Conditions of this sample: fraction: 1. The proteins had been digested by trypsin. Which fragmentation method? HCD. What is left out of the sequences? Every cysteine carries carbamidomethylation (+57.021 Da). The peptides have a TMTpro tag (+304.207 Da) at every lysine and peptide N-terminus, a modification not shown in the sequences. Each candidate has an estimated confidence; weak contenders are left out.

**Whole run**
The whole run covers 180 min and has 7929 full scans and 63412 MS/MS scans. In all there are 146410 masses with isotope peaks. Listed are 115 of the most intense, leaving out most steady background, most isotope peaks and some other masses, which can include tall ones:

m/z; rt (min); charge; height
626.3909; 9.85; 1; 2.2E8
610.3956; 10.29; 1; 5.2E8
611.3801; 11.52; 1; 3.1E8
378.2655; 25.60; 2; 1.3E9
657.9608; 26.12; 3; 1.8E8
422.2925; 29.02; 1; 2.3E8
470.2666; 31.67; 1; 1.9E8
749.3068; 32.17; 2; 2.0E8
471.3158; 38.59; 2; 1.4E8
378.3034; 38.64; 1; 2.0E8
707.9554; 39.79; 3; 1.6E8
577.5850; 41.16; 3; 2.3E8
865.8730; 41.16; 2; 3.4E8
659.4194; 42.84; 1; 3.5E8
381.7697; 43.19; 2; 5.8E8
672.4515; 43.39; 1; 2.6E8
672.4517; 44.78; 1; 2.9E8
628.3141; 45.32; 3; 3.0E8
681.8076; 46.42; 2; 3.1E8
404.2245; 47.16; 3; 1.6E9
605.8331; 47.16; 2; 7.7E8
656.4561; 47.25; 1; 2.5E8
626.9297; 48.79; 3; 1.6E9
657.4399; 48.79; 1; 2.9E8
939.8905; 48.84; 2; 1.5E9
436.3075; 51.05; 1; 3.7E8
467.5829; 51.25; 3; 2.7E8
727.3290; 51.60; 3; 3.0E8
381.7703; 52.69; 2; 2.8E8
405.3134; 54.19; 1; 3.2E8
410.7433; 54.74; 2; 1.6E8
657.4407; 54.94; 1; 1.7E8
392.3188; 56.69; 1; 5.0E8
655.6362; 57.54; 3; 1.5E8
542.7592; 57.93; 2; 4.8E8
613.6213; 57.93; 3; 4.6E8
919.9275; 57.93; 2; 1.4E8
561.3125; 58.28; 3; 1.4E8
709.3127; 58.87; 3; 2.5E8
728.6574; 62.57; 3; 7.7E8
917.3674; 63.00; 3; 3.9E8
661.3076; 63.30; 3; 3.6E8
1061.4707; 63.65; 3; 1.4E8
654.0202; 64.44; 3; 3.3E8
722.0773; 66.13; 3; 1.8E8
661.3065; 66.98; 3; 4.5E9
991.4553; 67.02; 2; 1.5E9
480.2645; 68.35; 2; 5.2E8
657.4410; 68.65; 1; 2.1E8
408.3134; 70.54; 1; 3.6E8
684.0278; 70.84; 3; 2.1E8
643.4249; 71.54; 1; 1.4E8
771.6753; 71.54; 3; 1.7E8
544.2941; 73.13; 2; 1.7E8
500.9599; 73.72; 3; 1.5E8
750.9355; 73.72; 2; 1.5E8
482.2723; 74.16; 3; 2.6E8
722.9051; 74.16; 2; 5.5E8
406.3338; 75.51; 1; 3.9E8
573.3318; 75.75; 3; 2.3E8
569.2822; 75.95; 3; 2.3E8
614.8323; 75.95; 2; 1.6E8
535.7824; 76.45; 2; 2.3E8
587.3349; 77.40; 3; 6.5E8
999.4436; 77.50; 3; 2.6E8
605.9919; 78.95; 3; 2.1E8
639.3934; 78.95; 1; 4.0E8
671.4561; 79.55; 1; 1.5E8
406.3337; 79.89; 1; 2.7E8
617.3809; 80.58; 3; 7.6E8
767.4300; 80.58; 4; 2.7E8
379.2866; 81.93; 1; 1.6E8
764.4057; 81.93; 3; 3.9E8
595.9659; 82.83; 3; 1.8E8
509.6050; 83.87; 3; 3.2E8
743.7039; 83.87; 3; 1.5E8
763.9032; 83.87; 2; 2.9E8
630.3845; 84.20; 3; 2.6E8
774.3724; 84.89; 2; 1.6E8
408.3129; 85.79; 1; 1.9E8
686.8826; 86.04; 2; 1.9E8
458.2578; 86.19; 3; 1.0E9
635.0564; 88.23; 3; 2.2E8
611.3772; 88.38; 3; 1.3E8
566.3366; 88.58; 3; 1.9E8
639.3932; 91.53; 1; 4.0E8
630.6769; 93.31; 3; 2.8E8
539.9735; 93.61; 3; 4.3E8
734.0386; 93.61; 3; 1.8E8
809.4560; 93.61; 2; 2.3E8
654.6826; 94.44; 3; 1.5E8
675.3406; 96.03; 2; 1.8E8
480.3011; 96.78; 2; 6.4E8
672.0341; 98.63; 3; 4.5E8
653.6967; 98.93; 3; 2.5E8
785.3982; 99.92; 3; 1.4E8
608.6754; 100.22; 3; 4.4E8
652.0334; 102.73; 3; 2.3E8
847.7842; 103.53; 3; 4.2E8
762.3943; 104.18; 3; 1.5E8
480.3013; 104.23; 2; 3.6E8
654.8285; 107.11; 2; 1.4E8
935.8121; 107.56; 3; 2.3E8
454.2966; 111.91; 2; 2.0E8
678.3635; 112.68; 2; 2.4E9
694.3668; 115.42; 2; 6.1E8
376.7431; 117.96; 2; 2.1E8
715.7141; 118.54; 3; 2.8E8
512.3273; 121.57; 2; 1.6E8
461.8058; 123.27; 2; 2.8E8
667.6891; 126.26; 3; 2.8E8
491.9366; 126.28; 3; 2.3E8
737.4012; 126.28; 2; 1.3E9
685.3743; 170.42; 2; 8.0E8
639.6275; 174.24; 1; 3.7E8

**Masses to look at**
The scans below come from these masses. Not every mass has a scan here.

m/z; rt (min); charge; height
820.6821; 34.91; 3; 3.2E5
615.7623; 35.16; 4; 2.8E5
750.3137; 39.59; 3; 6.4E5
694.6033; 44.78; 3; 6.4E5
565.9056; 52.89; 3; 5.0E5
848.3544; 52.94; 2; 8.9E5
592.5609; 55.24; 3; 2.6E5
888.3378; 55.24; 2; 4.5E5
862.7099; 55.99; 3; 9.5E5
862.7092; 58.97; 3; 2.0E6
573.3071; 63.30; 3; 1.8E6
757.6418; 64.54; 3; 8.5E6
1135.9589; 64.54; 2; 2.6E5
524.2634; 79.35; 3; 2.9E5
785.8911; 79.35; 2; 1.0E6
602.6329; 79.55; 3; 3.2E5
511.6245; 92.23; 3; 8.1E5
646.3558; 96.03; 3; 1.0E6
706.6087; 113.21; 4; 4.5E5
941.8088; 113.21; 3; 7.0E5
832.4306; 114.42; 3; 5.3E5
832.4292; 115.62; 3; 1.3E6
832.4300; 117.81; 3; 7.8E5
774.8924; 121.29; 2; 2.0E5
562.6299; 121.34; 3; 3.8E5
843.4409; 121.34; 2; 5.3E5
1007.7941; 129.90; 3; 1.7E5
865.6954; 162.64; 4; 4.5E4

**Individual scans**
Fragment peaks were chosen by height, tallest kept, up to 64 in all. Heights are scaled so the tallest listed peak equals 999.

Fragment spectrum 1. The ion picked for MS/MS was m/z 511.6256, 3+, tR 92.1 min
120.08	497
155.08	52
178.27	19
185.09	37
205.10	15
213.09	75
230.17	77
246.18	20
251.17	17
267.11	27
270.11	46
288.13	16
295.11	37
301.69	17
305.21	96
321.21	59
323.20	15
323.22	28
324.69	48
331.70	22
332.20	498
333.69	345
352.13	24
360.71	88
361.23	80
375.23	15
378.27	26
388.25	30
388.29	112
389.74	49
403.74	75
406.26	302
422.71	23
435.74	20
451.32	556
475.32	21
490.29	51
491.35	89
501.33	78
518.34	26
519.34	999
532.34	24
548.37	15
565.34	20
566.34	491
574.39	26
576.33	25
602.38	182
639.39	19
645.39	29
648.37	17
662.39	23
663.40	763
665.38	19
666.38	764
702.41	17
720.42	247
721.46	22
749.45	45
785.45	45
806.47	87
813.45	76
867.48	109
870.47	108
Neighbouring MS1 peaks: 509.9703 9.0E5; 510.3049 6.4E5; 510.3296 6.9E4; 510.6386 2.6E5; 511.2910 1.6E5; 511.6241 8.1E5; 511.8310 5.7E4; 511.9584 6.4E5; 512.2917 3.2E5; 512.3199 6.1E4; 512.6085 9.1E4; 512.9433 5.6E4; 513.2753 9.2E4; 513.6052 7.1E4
Assignment: TIM[Oxidation]FGPDK
Estimated probability: 99%
Marked peaks: 120.08 imm. F; 155.08 internal GP; 185.09 internal PD-CO; 205.10 internal FG; 213.09 internal PD; 267.11 internal M[Oxidation]F-CO; 270.11 internal GPD; 295.11 internal M[Oxidation]F; 305.21 cleaved tag; 323.20 y3-H2O++; 332.20 y3++; 352.13 internal M[Oxidation]FG; 360.71 y4++; 378.27 a1; 406.26 b1; 451.32 y1; 490.29 parent-CH4SO+++; 491.35 a2; 501.33 b2-H2O; 519.34 b2; 566.34 y2; 602.38 b3-CH4SO; 645.39 y3-H2O; 648.37 b3-H2O; 663.40 y3; 666.38 b3; 702.41 y4-H2O; 720.42 y4; 749.45 b4-CH4SO; 785.45 a4; 806.47 b5-CH4SO; 813.45 b4; 867.48 y5; 870.47 b5

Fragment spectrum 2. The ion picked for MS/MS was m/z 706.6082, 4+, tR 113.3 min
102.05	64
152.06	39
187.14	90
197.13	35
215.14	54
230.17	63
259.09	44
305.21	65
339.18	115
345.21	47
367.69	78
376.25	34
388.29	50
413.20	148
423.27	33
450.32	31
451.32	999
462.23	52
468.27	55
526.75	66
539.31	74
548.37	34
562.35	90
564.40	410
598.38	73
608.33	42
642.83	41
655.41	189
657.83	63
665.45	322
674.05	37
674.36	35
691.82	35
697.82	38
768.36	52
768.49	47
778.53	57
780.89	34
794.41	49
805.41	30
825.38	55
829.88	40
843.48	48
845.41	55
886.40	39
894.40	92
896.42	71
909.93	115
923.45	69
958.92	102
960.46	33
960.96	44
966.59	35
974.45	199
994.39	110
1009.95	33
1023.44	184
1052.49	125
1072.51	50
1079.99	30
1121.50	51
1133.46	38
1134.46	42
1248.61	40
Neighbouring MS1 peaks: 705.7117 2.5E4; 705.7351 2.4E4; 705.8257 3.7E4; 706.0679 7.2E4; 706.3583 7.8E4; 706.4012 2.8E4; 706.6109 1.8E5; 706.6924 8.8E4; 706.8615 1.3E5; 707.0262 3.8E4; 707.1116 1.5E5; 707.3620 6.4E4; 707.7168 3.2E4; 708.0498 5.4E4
Assignment: YACS[Phospho]GAPGRPSGLEEELTLK
Estimated probability: 98%
Marked peaks: 102.05 imm. E; 187.14 internal LT-CO; 197.13 internal LT-H2O; 215.14 internal LT; 259.09 internal EE; 305.21 cleaved tag; 451.32 y1; 468.27 b1; 539.31 b2; 564.40 y2; 665.45 y3; 768.36 b4-H3PO4; 778.53 y4; 780.89 b13-H3PO4++; 825.38 b5-H3PO4; 829.88 b13++; 845.41 b14-H3PO4++; 894.40 b14++; 896.42 b6-H3PO4; 909.93 b15-H3PO4++; 958.92 b15++; 974.45 b16-H3PO4++; 994.39 b6; 1023.44 b16++; 1079.99 b17++; 1121.50 b18-H2O++

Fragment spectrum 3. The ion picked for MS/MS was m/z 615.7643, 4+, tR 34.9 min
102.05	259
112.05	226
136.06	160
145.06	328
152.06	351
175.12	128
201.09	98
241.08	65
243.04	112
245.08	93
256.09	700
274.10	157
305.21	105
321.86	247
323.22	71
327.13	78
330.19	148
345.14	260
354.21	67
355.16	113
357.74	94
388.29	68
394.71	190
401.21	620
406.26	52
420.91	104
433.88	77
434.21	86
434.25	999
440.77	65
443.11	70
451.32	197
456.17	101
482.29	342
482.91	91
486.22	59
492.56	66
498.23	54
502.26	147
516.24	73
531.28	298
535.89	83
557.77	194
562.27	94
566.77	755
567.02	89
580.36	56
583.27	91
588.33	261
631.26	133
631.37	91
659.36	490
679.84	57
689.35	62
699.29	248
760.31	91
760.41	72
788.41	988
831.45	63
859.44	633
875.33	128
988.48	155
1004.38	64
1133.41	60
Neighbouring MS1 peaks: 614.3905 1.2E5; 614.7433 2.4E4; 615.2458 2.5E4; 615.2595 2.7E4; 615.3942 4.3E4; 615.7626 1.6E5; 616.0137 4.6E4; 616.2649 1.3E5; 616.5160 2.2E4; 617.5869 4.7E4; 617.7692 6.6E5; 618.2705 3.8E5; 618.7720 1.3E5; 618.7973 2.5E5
Assignment: RPRPS[Phospho]T[Phospho]PAEEDEDDPER
Estimated probability: 98%
Marked peaks: 102.05 imm. E; 175.12 y1; 305.21 cleaved tag; 357.74 b3++; 401.21 y3; 406.26 b4++; 440.77 b5-H3PO4++; 486.22 b9+++; 498.23 y4-H2O; 516.24 y4; 531.28 b6-H3PO4++; 631.26 y5; 679.84 b9-H3PO4++; 760.31 y6; 875.33 y7; 1004.38 y8; 1133.41 y9

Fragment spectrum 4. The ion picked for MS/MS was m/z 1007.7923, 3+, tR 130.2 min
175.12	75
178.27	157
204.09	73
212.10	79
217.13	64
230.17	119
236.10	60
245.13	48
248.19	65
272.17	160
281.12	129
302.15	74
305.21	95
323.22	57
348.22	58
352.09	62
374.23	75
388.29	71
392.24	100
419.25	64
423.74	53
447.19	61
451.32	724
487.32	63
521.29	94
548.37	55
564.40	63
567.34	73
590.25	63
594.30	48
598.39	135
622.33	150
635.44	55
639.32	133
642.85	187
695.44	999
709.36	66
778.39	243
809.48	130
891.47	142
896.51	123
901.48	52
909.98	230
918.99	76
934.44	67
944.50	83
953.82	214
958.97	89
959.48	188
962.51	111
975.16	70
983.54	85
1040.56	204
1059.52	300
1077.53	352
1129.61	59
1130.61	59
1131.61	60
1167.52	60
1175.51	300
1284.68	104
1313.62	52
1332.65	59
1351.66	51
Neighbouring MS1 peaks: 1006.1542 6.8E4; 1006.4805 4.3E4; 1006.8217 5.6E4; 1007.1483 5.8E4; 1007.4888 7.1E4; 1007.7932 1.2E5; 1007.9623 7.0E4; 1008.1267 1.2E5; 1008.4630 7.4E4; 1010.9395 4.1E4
Assignment: SETSS[Phospho]IADPSS[Phospho]PNPFGSSNPFK
Estimated probability: 80%
Lower-ranked matches: SETSS[Phospho]IADPS[Phospho]SPNPFGSSNPFK (15%)
Marked peaks (top candidate): 212.10 internal PN; 217.13 internal PF-CO; 245.13 internal PF; 302.15 internal PFG; 305.21 cleaved tag; 348.22 y3++; 352.09 internal PSS[Phospho]; 392.24 b1; 451.32 y1; 521.29 b2; 590.25 internal PFGSSN; 598.39 y2; 622.33 b3; 642.85 y9++; 695.44 y3; 709.36 b4; 778.39 b5-H3PO4; 809.48 y4; 891.47 b6-H3PO4; 896.51 y5; 962.51 b7-H3PO4; 983.54 y6; 1040.56 y7; 1077.53 b8-H3PO4; 1175.51 b8; 1284.68 y9

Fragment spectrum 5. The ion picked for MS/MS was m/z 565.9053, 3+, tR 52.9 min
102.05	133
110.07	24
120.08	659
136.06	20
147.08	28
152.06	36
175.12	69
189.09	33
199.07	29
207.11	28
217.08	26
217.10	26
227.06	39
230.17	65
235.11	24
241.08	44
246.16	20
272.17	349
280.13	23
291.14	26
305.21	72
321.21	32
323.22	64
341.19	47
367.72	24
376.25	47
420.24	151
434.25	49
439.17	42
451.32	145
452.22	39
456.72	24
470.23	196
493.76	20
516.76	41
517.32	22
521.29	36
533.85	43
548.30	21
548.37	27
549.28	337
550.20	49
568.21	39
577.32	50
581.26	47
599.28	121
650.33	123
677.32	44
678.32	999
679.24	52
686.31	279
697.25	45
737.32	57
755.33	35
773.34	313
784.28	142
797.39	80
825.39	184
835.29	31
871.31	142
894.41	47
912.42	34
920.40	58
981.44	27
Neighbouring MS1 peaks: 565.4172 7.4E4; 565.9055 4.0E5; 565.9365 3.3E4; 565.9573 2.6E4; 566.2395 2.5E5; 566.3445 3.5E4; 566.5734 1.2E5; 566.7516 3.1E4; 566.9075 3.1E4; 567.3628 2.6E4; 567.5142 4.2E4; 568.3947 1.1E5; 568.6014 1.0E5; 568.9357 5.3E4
Assignment: DEEFSSEES[Phospho]PR
Estimated probability: 99%
Marked peaks: 102.05 imm. E; 120.08 imm. F; 175.12 y1; 189.09 internal SE-CO; 199.07 internal SE-H2O; 207.11 internal FS-CO; 217.08 internal SE; 217.10 internal FS-H2O; 235.11 internal FS; 272.17 y2; 305.21 cleaved tag; 341.19 y3-H3PO4; 420.24 b1; 439.17 y3; 470.23 y4-H3PO4; 521.29 a2; 549.28 b2; 550.20 y4-H2O; 568.21 y4; 599.28 y5-H3PO4; 650.33 a3; 678.32 b3; 679.24 y5-H2O; 686.31 y6-H3PO4; 697.25 y5; 773.34 y7-H3PO4; 784.28 y6; 797.39 a4; 825.39 b4; 871.31 y7; 894.41 b5-H2O; 912.42 b5; 920.40 y8-H3PO4; 981.44 b6-H2O

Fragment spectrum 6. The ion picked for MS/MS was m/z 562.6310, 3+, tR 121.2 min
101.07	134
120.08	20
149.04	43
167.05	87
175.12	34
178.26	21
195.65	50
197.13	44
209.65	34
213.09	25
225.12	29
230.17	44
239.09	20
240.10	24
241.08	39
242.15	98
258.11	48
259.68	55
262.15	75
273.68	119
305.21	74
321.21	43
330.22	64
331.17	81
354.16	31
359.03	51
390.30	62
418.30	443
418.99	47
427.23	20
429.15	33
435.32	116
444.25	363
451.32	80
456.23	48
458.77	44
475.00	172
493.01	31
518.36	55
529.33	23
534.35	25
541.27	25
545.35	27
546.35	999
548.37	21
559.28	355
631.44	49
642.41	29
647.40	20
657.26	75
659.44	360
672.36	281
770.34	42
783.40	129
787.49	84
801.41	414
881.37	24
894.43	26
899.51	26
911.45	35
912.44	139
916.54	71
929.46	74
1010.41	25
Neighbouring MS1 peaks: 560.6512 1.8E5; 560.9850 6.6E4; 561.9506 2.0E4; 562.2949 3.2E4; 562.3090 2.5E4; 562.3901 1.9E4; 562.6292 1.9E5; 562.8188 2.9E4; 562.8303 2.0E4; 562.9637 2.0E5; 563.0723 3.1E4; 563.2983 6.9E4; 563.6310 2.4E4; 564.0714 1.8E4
Assignment: LQLQELDLS[Phospho]SR
Estimated probability: 95%
Marked peaks: 101.07 imm. Q; 175.12 y1; 240.10 internal QE-H2O; 242.15 internal QL; 258.11 internal QE; 262.15 y2; 305.21 cleaved tag; 331.17 y3-H3PO4; 390.30 a1; 418.30 b1; 429.15 y3; 444.25 y4-H3PO4; 518.36 a2; 529.33 b2-NH3; 546.35 b2; 559.28 y5-H3PO4; 631.44 a3; 642.41 b3-NH3; 657.26 y5; 659.44 b3; 672.36 y6-H3PO4; 770.34 y6; 787.49 b4; 801.41 y7-H3PO4; 881.37 y7-H2O; 899.51 b5-NH3; 916.54 b5; 929.46 y8-H3PO4; 1010.41 y8-NH3

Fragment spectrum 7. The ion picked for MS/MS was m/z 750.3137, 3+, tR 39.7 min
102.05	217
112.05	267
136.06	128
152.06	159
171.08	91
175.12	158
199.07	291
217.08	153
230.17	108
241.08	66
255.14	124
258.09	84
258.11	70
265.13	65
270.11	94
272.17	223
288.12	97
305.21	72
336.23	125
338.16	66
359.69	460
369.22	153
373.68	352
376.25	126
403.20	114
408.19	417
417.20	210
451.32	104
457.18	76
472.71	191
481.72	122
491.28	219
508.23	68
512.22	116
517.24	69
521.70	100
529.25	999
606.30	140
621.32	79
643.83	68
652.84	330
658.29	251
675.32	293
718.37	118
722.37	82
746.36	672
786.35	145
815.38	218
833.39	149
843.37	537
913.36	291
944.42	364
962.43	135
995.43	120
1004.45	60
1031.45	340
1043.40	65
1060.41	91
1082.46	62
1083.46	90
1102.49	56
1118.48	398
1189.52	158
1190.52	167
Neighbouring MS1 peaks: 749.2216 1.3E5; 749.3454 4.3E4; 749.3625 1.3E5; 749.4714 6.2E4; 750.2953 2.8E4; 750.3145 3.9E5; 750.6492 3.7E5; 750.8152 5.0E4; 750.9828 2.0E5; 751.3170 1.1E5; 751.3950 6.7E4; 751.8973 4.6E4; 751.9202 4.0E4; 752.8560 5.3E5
Assignment: ADDS[Phospho]ASEASSTGQEPCPR
Estimated probability: 99%
Marked peaks: 102.05 imm. E; 175.12 y1; 199.07 internal SE-H2O; 217.08 internal SE; 255.14 y2-NH3; 258.09 internal PC; 258.11 internal QE; 265.13 y4++; 270.11 internal ASE-H2O; 272.17 y2; 288.12 internal ASE; 305.21 cleaved tag; 376.25 b1; 472.71 y8++; 491.28 b2; 512.22 y4-NH3; 529.25 y4; 606.30 b3; 658.29 y5; 675.32 b4-H3PO4; 746.36 b5-H3PO4; 786.35 y6; 833.39 b6-H3PO4; 843.37 y7; 913.36 b6-H2O; 944.42 y8; 962.43 b7-H3PO4; 1031.45 y9; 1060.41 b7; 1118.48 y10; 1189.52 y11; 1190.52 y11 isotope

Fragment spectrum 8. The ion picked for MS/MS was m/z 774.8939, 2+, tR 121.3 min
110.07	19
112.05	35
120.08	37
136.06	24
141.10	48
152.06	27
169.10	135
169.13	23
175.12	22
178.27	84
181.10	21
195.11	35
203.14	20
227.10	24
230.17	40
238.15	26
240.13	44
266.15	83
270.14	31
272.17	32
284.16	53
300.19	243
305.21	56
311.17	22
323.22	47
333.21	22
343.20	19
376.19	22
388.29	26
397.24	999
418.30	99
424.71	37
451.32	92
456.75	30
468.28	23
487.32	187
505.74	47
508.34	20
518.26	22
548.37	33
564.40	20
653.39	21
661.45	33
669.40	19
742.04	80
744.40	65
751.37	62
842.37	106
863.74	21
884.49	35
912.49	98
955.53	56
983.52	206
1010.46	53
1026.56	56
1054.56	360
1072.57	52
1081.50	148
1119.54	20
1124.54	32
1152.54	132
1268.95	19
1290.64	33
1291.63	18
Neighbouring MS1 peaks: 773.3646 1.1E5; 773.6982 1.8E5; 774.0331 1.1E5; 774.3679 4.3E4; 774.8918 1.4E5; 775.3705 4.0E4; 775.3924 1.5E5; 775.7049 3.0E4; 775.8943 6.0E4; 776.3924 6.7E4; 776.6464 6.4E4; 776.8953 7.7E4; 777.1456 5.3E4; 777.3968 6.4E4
Assignment: LS[Phospho]PCPAAAPPAL
Estimated probability: 99%
Marked peaks: 141.10 internal PA-CO; 169.10 internal PA; 195.11 internal PP; 203.14 y2; 240.13 internal PAA; 266.15 internal APP; 300.19 y3; 305.21 cleaved tag; 311.17 internal PAAA; 397.24 y4; 418.30 b1; 468.28 y5; 487.32 b2-H3PO4; 744.40 b4-H3PO4; 842.37 b4; 912.49 b6-H3PO4; 983.52 b7-H3PO4; 1010.46 b6; 1054.56 b8-H3PO4; 1081.50 b7; 1124.54 a8; 1152.54 b8

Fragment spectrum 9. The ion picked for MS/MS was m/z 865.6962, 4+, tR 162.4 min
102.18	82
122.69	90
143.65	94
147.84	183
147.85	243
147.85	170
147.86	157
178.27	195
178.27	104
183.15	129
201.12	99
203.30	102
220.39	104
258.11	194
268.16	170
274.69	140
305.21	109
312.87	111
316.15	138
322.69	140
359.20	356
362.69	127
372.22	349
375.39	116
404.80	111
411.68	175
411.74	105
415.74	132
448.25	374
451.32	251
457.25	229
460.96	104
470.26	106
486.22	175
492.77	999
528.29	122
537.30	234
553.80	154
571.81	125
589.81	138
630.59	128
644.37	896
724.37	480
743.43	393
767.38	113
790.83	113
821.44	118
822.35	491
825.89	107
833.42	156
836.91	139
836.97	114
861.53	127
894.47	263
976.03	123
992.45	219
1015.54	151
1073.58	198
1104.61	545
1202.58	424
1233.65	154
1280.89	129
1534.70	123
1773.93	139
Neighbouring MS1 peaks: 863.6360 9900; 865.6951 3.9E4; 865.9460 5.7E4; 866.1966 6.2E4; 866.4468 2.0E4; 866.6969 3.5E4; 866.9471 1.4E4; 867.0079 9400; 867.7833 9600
Assignment: GPGQVSTAASALSLDLQEVEPLGLPQAS[Phospho]PSR
Estimated probability: 85%
Marked peaks: 268.16 internal PLG; 305.21 cleaved tag; 316.15 internal SLD; 359.20 y3; 362.69 y7-H3PO4++; 411.68 y7++; 470.26 internal LDLQ; 486.22 internal DLQE; 644.37 b4; 724.37 y7-H3PO4; 743.43 b5; 822.35 y7; 894.47 y9-H3PO4; 992.45 y9; 1073.58 b9; 1104.61 y11-H3PO4; 1202.58 y11; 1233.65 y12-H3PO4

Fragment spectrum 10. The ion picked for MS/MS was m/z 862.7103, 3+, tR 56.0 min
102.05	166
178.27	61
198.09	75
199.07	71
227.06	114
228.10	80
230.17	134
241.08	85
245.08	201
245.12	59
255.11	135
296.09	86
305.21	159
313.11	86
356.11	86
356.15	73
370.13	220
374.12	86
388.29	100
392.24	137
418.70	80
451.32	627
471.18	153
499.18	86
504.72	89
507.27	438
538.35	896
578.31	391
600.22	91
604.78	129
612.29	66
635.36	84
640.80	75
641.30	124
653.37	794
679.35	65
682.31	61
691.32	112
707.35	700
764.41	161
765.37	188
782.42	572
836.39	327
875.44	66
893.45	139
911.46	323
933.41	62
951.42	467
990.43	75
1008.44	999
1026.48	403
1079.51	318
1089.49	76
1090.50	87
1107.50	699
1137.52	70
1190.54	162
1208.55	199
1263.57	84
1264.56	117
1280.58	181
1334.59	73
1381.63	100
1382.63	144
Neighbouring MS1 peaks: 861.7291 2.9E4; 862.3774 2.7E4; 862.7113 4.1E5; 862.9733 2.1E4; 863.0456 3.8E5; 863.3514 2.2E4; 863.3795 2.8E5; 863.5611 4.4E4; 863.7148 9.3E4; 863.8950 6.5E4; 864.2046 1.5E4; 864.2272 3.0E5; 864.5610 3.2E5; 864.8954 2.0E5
Assignment: SDAEEDGVTGS[Phospho]QDEEDSK
Estimated probability: 99%
Marked peaks: 102.05 imm. E; 227.06 internal ED-H2O; 245.08 internal ED; 305.21 cleaved tag; 356.11 internal EED-H2O; 374.12 internal EED; 392.24 b1; 451.32 y1; 507.27 b2; 538.35 y2; 578.31 b3; 612.29 y8-H3PO4++; 635.36 y3-H2O; 640.80 y9-H3PO4++; 653.37 y3; 679.35 a4; 691.32 y10-H3PO4++; 707.35 b4; 764.41 y4-H2O; 782.42 y4; 836.39 b5; 893.45 y5-H2O; 911.46 y5; 933.41 b6-H2O; 951.42 b6; 990.43 b7-H2O; 1008.44 b7; 1026.48 y6; 1079.51 a8; 1089.49 b8-H2O; 1090.50 b8-H2O isotope; 1107.50 b8; 1137.52 y7-NH3; 1190.54 b9-H2O; 1208.55 b9; 1280.58 y9-H3PO4; 1334.59 b11-H3PO4; 1381.63 y10-H3PO4; 1382.63 y10-H3PO4 isotope

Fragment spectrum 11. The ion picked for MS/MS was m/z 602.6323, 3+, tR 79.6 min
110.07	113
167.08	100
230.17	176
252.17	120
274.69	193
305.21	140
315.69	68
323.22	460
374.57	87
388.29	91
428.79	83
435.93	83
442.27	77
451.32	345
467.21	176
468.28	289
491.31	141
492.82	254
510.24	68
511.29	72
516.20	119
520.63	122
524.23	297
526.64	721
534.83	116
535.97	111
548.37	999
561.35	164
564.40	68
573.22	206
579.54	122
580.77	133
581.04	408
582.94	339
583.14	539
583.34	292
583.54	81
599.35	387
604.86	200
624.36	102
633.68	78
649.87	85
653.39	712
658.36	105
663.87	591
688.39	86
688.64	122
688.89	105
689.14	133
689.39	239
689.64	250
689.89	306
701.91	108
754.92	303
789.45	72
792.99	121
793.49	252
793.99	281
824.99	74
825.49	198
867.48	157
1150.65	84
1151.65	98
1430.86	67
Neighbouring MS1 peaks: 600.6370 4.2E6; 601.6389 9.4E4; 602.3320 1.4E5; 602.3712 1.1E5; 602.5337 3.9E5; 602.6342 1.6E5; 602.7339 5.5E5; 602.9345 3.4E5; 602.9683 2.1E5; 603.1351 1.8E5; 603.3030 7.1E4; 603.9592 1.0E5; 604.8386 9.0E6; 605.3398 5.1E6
Assignment: HS[Phospho]FCDNLPK
Estimated probability: 98%
Marked peaks: 110.07 imm. H; 274.69 y2++; 305.21 cleaved tag; 442.27 b1; 451.32 y1; 467.21 b5-H3PO4++; 511.29 b2-H3PO4; 516.20 b5++; 524.23 b6-H3PO4++; 548.37 y2; 573.22 b6++; 580.77 b7-H3PO4++; 658.36 b3-H3PO4

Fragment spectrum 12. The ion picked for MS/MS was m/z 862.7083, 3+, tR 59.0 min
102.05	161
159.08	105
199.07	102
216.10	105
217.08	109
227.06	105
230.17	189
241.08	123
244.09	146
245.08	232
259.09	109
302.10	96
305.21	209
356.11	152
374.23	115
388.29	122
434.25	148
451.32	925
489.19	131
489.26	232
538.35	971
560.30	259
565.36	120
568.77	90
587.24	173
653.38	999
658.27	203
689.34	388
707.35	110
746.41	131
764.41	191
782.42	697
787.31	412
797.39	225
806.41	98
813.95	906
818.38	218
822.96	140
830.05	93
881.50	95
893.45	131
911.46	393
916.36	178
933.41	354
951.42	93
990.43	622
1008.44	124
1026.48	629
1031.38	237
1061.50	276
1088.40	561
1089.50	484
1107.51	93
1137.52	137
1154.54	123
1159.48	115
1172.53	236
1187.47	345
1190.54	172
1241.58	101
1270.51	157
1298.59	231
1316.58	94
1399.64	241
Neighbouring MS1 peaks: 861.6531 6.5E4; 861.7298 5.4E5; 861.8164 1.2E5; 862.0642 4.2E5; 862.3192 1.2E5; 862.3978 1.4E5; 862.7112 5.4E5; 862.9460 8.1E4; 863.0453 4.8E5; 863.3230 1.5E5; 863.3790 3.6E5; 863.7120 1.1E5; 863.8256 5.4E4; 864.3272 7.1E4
The same precursor as scan 10, but 3 min later. A modification may sit on another residue here, which would move the fragments between the two sites. Shared peaks include scan 10's y1, y2, y3, y4, y5 and y6.
Assignment: S[Phospho]DAEEDGVTGSQDEEDSK
Estimated probability: 99%
Marked peaks: 102.05 imm. E; 159.08 internal TG; 216.10 internal SQ; 217.08 internal ED-CO; 227.06 internal ED-H2O; 241.08 internal EE-H2O; 244.09 internal QD; 245.08 internal ED; 259.09 internal EE; 302.10 internal EDG; 305.21 cleaved tag; 451.32 y1; 489.26 b2-H3PO4; 538.35 y2; 560.30 b3-H3PO4; 568.77 y7-H2O++; 587.24 b2; 653.38 y3; 658.27 b3; 689.34 b4-H3PO4; 764.41 y4-H2O; 782.42 y4; 787.31 b4; 818.38 b5-H3PO4; 830.05 parent-H3PO4+++; 893.45 y5-H2O; 911.46 y5; 916.36 b5; 933.41 b6-H3PO4; 990.43 b7-H3PO4; 1026.48 y6; 1031.38 b6; 1088.40 b7; 1089.50 b8-H3PO4; 1137.52 y7-NH3; 1154.54 y7; 1159.48 a8; 1187.47 b8; 1190.54 b9-H3PO4; 1241.58 y8; 1270.51 b9-H2O; 1298.59 y9; 1399.64 y10

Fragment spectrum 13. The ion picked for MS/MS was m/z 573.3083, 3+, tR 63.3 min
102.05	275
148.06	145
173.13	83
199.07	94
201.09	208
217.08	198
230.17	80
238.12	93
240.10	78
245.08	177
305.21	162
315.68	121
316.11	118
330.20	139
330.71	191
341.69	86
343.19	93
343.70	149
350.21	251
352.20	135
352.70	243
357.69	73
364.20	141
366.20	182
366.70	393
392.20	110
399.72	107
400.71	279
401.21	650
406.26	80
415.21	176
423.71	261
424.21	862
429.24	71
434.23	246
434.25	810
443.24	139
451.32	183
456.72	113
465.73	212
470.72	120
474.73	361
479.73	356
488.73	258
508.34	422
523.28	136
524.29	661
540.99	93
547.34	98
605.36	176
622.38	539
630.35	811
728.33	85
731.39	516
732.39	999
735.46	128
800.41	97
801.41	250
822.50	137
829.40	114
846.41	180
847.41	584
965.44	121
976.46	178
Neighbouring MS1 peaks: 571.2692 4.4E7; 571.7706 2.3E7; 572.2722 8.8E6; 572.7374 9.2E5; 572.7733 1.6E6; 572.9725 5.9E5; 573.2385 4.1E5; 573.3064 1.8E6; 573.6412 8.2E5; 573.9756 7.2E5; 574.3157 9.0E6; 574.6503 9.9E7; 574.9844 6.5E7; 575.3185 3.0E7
Assignment: ANGT[Phospho]PASLNGK
Estimated probability: 99%
Marked peaks: 305.21 cleaved tag; 451.32 y1; 508.34 y2; 605.36 y3-NH3; 622.38 y3; 630.35 b4-H3PO4; 728.33 b4; 735.46 y4; 822.50 y5; 965.44 b7-H2O

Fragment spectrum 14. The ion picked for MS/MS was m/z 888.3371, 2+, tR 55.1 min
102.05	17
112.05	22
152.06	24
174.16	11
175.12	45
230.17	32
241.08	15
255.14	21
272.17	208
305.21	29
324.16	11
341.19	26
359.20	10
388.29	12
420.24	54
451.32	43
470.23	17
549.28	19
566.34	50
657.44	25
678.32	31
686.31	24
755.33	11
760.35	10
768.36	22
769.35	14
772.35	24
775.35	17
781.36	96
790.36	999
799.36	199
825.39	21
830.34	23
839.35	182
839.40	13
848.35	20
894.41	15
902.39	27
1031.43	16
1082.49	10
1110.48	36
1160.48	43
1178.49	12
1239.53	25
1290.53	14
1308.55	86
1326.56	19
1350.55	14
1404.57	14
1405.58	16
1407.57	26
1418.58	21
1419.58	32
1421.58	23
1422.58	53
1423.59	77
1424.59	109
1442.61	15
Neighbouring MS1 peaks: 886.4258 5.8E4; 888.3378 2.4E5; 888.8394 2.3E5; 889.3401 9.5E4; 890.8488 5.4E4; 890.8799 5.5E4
Compared with scan 5, this peptide measures about 79.97 Da heavier. Recurring here: that scan's b1, b2, b3, b4, y1 and y2.
Assignment: DEEFS[Phospho]SEES[Phospho]PR
Estimated probability: 98%
Marked peaks: 102.05 imm. E; 175.12 y1; 255.14 y2-NH3; 272.17 y2; 305.21 cleaved tag; 341.19 y3-H3PO4; 420.24 b1; 470.23 y4-H3PO4; 549.28 b2; 678.32 b3; 686.31 y6-H3PO4; 825.39 b4; 839.35 parent-H3PO4++; 894.41 b5-H3PO4; 1110.48 b7-H3PO4; 1239.53 b8-H3PO4

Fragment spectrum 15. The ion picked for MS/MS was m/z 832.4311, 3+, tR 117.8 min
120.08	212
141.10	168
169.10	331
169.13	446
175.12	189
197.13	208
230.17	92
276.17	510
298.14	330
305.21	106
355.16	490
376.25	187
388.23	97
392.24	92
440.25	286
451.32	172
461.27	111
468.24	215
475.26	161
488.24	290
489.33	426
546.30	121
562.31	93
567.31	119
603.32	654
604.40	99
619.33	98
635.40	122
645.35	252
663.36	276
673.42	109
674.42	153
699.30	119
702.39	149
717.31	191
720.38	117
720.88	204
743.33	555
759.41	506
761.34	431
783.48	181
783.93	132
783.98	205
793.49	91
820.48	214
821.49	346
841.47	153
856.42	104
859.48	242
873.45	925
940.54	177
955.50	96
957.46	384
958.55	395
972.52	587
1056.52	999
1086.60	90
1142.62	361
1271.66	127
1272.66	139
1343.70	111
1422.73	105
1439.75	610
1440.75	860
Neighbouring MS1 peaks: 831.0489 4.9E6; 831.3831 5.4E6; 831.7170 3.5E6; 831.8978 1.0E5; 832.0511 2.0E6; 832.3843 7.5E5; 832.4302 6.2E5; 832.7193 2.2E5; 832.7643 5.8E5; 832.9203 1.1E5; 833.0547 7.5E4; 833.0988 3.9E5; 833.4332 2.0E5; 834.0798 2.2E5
Assignment: SS[Phospho]TTPVVPAEGLVNGVGASGGVR
Estimated probability: 80%
Lower-ranked matches: SST[Phospho]TPVVPAEGLVNGVGASGGVR (10%); SSTT[Phospho]PVVPAEGLVNGVGASGGVR (5%)
Marked peaks (top candidate): 141.10 internal PA-CO; 169.10 internal PA; 169.13 internal PV-CO; 175.12 y1; 197.13 internal PV; 298.14 internal PAE; 305.21 cleaved tag; 355.16 internal PAEG; 388.23 y4; 392.24 b1; 461.27 b2-H3PO4; 468.24 internal PAEGL; 475.26 y5; 546.30 y6; 562.31 b3-H3PO4; 567.31 internal PAEGLV; 603.32 y7; 663.36 b4-H3PO4; 702.39 y8; 720.38 y16++; 720.88 y16++ isotope; 743.33 b4-H2O; 759.41 y9; 761.34 b4; 856.42 y10-NH3; 859.48 b6-H3PO4; 873.45 y10; 955.50 y11-NH3; 957.46 b6; 958.55 b7-H3PO4; 972.52 y11; 1056.52 b7; 1142.62 y13; 1271.66 y14; 1272.66 y14 isotope; 1422.73 y16-NH3; 1439.75 y16; 1440.75 y16 isotope

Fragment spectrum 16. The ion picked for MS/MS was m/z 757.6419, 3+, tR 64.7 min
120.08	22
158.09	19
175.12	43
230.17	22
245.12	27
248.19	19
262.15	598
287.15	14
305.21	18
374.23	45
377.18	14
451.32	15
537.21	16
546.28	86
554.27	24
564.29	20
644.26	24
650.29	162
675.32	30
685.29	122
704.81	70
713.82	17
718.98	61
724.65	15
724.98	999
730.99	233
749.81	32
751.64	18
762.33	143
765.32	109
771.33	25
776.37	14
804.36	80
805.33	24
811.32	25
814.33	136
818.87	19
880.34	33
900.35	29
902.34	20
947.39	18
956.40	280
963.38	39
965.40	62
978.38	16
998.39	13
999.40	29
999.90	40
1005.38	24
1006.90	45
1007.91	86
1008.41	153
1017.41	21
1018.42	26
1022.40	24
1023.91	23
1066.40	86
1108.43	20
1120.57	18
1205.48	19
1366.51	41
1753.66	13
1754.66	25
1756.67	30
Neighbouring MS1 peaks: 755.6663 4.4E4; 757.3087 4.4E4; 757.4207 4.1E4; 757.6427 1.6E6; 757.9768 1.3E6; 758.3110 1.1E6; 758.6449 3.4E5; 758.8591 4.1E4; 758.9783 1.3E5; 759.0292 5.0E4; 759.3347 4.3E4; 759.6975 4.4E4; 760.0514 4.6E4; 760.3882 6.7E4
Assignment: S[Phospho]GDEEFRGEDDLCDSR
Estimated probability: 99%
Marked peaks: 120.08 imm. F; 158.09 y1-NH3; 175.12 y1; 245.12 y2-NH3; 262.15 y2; 305.21 cleaved tag; 377.18 y3; 537.21 y4; 546.28 b3-H3PO4; 554.27 b7-H3PO4++; 644.26 b3; 650.29 y5; 675.32 b4-H3PO4; 685.29 y11++; 704.81 b10-H3PO4++; 724.98 parent-H3PO4+++; 749.81 y12++; 751.64 parent-H2O+++; 762.33 b11-H3PO4++; 765.32 y6; 804.36 b5-H3PO4; 805.33 y13-H2O++; 811.32 b11++; 814.33 y13++; 818.87 b12-H3PO4++; 880.34 y7; 900.35 y15++; 902.34 b5; 956.40 b14-H3PO4++; 1005.38 b14++; 1066.40 y9; 1205.48 y10-NH3

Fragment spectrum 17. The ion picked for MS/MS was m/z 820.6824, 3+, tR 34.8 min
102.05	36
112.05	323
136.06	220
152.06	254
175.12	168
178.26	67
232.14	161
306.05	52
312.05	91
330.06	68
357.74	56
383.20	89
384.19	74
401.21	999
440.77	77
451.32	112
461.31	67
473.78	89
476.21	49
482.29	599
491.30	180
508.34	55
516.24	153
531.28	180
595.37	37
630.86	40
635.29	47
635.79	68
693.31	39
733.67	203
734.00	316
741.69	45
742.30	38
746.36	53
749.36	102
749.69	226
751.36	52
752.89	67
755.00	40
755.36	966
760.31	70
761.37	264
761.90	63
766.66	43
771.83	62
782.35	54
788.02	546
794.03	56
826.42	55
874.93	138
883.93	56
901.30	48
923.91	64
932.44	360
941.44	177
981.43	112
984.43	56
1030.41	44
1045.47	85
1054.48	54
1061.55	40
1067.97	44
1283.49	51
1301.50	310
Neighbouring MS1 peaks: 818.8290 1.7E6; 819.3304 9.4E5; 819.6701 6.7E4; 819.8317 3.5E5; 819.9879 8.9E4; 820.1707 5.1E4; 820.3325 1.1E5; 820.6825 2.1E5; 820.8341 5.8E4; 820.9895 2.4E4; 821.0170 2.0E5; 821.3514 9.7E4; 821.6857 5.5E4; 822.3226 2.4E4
The same neutral mass as scan 3, in a different charge state and at about the same time. The peaks in common include that scan's b3++, y1, y3, y4 and y6.
Assignment: RPRPS[Phospho]T[Phospho]PAEEDEDDPER
Estimated probability: 95%
Marked peaks: 102.05 imm. E; 175.12 y1; 357.74 b3++; 383.20 y3-H2O; 384.19 y3-NH3; 401.21 y3; 440.77 b5-H3PO4++; 461.31 b1; 516.24 y4; 531.28 b6-H3PO4++; 742.30 y6-H2O; 760.31 y6; 788.02 parent-H3PO4+++; 923.91 b13-H3PO4++; 981.43 b14-H3PO4++; 1030.41 b14++; 1061.55 b6-H3PO4; 1283.49 y11-H2O; 1301.50 y11

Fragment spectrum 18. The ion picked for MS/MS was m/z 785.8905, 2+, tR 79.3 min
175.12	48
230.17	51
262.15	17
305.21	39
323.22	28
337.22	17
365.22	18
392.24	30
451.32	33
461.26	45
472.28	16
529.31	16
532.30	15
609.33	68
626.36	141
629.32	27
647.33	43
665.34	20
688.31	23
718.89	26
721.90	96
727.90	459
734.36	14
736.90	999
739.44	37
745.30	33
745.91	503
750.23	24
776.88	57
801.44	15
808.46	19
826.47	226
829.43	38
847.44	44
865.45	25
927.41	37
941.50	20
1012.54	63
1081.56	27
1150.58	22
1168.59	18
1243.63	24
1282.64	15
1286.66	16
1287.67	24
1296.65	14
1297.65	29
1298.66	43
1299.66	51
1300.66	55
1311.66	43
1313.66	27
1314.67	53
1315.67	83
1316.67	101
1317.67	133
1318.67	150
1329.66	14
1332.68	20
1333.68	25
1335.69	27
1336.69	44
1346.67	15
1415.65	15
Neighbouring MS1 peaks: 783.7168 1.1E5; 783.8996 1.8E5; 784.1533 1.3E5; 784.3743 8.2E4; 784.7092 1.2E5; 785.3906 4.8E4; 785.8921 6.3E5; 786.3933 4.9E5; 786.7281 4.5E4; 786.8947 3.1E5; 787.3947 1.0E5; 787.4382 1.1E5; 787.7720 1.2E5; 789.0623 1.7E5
Assignment: SS[Phospho]ADSLPGPISR
Estimated probability: 98%
Marked peaks: 175.12 y1; 262.15 y2; 305.21 cleaved tag; 365.22 internal LPGP; 392.24 b1; 461.26 b2-H3PO4; 472.28 y4; 529.31 y5; 532.30 b3-H3PO4; 609.33 y6-NH3; 626.36 y6; 647.33 b4-H3PO4; 734.36 b5-H3PO4; 736.90 parent-H3PO4++; 739.44 y7; 745.30 b4; 776.88 parent-H2O++; 808.46 y8-H2O; 826.47 y8; 847.44 b6-H3PO4; 927.41 b6-H2O; 941.50 y9; 1012.54 y10; 1081.56 y11-H3PO4

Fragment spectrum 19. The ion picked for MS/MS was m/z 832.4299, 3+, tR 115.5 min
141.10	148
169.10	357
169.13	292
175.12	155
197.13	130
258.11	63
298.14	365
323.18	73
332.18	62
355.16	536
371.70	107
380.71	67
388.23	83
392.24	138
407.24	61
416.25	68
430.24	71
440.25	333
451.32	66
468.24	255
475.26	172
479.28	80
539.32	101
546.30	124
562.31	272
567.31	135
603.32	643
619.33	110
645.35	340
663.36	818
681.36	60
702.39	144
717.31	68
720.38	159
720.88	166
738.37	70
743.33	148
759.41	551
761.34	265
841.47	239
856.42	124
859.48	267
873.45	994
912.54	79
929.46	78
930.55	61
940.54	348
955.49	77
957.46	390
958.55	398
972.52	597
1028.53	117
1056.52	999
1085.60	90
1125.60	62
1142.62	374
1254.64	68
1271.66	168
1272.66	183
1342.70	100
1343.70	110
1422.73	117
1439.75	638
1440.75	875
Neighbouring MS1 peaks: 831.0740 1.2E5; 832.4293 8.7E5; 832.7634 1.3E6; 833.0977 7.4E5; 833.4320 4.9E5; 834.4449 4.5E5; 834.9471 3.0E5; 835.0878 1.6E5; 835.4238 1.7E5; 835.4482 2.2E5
Assignment: SST[Phospho]TPVVPAEGLVNGVGASGGVR
Estimated probability: 55%
Lower-ranked matches: SSTT[Phospho]PVVPAEGLVNGVGASGGVR (25%); SS[Phospho]TTPVVPAEGLVNGVGASGGVR (20%)
Marked peaks (top candidate): 141.10 internal PA-CO; 169.10 internal PA; 169.13 internal PV-CO; 175.12 y1; 197.13 internal PV; 258.11 internal AEG; 298.14 internal PAE; 355.16 internal PAEG; 388.23 y4; 392.24 b1; 468.24 internal PAEGL; 475.26 y5; 479.28 b2; 546.30 y6; 562.31 b3-H3PO4; 567.31 internal PAEGLV; 603.32 y7; 663.36 b4-H3PO4; 702.39 y8; 720.38 y16++; 720.88 y16++ isotope; 743.33 b4-H2O; 759.41 y9; 761.34 b4; 856.42 y10-NH3; 859.48 b6-H3PO4; 873.45 y10; 929.46 a6; 955.49 y11-NH3; 957.46 b6; 958.55 b7-H3PO4; 972.52 y11; 1028.53 a7; 1056.52 b7; 1085.60 y12; 1125.60 y13-NH3; 1142.62 y13; 1254.64 y14-NH3; 1271.66 y14; 1272.66 y14 isotope; 1342.70 y15; 1343.70 y15 isotope; 1422.73 y16-NH3; 1439.75 y16; 1440.75 y16 isotope

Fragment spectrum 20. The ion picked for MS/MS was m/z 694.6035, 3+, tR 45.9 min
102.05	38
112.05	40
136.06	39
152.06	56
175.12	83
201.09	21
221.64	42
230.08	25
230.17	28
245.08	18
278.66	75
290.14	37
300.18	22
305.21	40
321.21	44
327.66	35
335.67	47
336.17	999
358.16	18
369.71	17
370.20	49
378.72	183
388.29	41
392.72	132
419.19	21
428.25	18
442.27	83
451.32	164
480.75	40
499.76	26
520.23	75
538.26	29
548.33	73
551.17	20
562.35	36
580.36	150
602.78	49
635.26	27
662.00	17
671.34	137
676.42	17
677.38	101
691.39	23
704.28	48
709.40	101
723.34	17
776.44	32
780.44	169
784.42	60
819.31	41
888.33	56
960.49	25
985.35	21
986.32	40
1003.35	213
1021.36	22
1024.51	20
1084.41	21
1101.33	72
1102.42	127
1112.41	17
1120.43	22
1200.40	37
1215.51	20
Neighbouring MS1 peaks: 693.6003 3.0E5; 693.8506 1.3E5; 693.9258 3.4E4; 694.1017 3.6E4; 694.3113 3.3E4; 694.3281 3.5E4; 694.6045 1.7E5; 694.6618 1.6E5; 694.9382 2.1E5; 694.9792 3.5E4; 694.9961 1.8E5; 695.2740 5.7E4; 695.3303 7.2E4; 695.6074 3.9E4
Assignment: HNDIVDS[Phospho]DS[Phospho]DTEDR
Estimated probability: 99%
Marked peaks: 102.05 imm. E; 175.12 y1; 221.64 b1++; 230.08 internal ND; 245.08 internal ED; 278.66 b2++; 290.14 y2; 305.21 cleaved tag; 327.66 b3-NH3++; 336.17 b3++; 392.72 b4++; 419.19 y3; 442.27 b1; 499.76 b6++; 520.23 y4; 551.17 y9-H3PO4++; 635.26 y5; 671.34 b3; 704.28 y6-H3PO4; 784.42 b4; 819.31 y7-H3PO4; 1101.33 y9-H3PO4; 1200.40 y10-H3PO4

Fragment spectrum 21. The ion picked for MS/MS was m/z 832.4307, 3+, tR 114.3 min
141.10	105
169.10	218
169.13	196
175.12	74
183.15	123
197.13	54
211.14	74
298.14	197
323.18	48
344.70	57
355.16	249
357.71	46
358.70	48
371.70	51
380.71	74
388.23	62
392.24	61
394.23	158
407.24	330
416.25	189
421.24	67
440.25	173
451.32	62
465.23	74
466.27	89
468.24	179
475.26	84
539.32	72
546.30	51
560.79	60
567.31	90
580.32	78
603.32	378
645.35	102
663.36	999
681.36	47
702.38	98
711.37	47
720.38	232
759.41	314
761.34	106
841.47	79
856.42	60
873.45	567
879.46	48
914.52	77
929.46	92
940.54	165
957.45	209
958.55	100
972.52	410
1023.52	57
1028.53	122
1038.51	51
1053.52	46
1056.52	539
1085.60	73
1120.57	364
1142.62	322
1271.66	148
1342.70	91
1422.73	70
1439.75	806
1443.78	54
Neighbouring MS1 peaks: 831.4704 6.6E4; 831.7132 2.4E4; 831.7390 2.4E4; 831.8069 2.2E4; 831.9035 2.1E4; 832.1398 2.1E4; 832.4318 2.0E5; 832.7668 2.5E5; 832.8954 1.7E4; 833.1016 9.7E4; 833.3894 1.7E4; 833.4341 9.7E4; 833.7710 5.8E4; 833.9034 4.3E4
Assignment: SSTT[Phospho]PVVPAEGLVNGVGASGGVR
Estimated probability: 90%
Marked peaks: 141.10 internal PA-CO; 169.10 internal PA; 169.13 internal PV-CO; 175.12 y1; 197.13 internal PV; 298.14 internal PAE; 355.16 internal PAEG; 388.23 y4; 392.24 b1; 468.24 internal PAEGL; 475.26 y5; 546.30 y6; 567.31 internal PAEGLV; 580.32 b3; 603.32 y7; 663.36 b4-H3PO4; 702.38 y8; 711.37 y16-H2O++; 720.38 y16++; 759.41 y9; 761.34 b4; 856.42 y10-NH3; 873.45 y10; 929.46 a6; 957.45 b6; 958.55 b7-H3PO4; 972.52 y11; 1028.53 a7; 1038.51 b7-H2O; 1056.52 b7; 1085.60 y12; 1142.62 y13; 1271.66 y14; 1342.70 y15; 1422.73 y16-NH3; 1439.75 y16

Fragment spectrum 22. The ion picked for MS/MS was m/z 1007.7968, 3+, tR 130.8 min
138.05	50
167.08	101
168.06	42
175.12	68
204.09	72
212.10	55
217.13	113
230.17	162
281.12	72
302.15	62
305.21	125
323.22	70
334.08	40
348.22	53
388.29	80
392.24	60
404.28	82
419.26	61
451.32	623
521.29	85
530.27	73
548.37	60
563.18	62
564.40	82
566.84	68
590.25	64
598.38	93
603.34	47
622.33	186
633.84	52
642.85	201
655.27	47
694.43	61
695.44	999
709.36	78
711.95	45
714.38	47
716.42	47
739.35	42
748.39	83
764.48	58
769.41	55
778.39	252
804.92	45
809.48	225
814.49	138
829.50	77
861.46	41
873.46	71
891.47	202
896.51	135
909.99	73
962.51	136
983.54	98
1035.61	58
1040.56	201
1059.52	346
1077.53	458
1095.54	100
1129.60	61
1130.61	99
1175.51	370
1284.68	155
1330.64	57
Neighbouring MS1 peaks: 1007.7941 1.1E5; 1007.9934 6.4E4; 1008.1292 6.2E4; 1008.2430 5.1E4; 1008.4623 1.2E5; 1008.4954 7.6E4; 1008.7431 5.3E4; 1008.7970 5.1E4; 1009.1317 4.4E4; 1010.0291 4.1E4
Assignment: SETSS[Phospho]IADPSS[Phospho]PNPFGSSNPFK
Estimated probability: 80%
Lower-ranked matches: SETSS[Phospho]IADPS[Phospho]SPNPFGSSNPFK (15%)
Marked peaks (top candidate): 212.10 internal PN; 302.15 internal PFG; 305.21 cleaved tag; 348.22 y3++; 392.24 b1; 451.32 y1; 521.29 b2; 563.18 internal PSS[Phospho]PN; 590.25 internal PFGSSN; 598.38 y2; 622.33 b3; 633.84 y9-H2O++; 642.85 y9++; 695.44 y3; 709.36 b4; 748.39 y11++; 778.39 b5-H3PO4; 809.48 y4; 891.47 b6-H3PO4; 896.51 y5; 962.51 b7-H3PO4; 983.54 y6; 1040.56 y7; 1077.53 b8-H3PO4; 1175.51 b8; 1284.68 y9

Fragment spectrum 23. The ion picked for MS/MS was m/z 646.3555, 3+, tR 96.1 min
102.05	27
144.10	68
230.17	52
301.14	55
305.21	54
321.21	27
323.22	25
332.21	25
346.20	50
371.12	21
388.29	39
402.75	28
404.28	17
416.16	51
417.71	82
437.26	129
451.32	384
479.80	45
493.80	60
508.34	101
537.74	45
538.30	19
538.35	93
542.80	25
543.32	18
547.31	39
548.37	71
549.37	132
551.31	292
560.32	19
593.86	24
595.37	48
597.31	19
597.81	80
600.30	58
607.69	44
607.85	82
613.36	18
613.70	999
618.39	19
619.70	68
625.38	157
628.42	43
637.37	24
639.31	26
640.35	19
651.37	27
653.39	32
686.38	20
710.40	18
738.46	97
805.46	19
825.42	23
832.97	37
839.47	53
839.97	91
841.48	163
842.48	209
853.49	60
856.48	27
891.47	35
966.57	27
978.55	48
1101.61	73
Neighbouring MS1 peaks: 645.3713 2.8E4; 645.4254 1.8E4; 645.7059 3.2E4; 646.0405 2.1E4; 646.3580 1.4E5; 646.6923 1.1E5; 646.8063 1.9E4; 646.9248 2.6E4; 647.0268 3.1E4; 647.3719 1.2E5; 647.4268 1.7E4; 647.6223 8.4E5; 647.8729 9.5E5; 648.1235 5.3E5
Assignment: RTEIS[Phospho]IDISSK
Estimated probability: 75%
Lower-ranked matches: RTELS[Phospho]IDISSK (20%)
Marked peaks (top candidate): 102.05 imm. E; 305.21 cleaved tag; 346.20 b3++; 402.75 b4++; 437.26 b5-H3PO4++; 451.32 y1; 493.80 b6-H3PO4++; 538.35 y2; 551.31 b7-H3PO4++; 600.30 b7++; 607.85 b8-H3PO4++; 613.70 parent-H3PO4+++; 625.38 y3; 640.35 parent-H2O+++; 651.37 b9-H3PO4++; 738.46 y4; 853.49 y5; 966.57 y6; 1101.61 b7-H3PO4

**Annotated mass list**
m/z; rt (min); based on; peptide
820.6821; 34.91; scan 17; RPRPS[Phospho]T[Phospho]PAEEDEDDPER
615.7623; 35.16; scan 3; RPRPS[Phospho]T[Phospho]PAEEDEDDPER
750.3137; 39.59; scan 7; ADDS[Phospho]ASEASSTGQEPCPR
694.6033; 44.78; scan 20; HNDIVDS[Phospho]DS[Phospho]DTEDR
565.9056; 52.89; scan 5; DEEFSSEES[Phospho]PR
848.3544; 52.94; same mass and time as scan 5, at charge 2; DEEFSSEES[Phospho]PR
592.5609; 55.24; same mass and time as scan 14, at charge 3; DEEFS[Phospho]SEES[Phospho]PR
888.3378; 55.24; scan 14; DEEFS[Phospho]SEES[Phospho]PR
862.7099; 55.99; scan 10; SDAEEDGVTGS[Phospho]QDEEDSK
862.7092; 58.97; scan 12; S[Phospho]DAEEDGVTGSQDEEDSK
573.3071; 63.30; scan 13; ANGT[Phospho]PASLNGK
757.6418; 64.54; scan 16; S[Phospho]GDEEFRGEDDLCDSR
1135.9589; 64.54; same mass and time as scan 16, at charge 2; S[Phospho]GDEEFRGEDDLCDSR
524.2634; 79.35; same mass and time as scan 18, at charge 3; SS[Phospho]ADSLPGPISR
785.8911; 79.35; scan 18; SS[Phospho]ADSLPGPISR
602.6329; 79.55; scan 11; HS[Phospho]FCDNLPK
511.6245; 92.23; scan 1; TIM[Oxidation]FGPDK
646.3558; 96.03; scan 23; RTEIS[Phospho]IDISSK (I or L uncertain)
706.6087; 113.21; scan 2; YACS[Phospho]GAPGRPSGLEEELTLK
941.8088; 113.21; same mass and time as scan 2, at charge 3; YACS[Phospho]GAPGRPSGLEEELTLK
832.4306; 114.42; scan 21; SSTT[Phospho]PVVPAEGLVNGVGASGGVR
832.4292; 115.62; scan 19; SST[Phospho]TPVVPAEGLVNGVGASGGVR (site uncertain)
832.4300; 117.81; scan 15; SS[Phospho]TTPVVPAEGLVNGVGASGGVR (site uncertain)
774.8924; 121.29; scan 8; LS[Phospho]PCPAAAPPAL
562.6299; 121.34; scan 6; LQLQELDLS[Phospho]SR
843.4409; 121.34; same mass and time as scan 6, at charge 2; LQLQELDLS[Phospho]SR
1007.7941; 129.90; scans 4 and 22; SETSS[Phospho]IADPSS[Phospho]PNPFGSSNPFK (site uncertain)
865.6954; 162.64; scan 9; GPGQVSTAASALSLDLQEVEPLGLPQAS[Phospho]PSR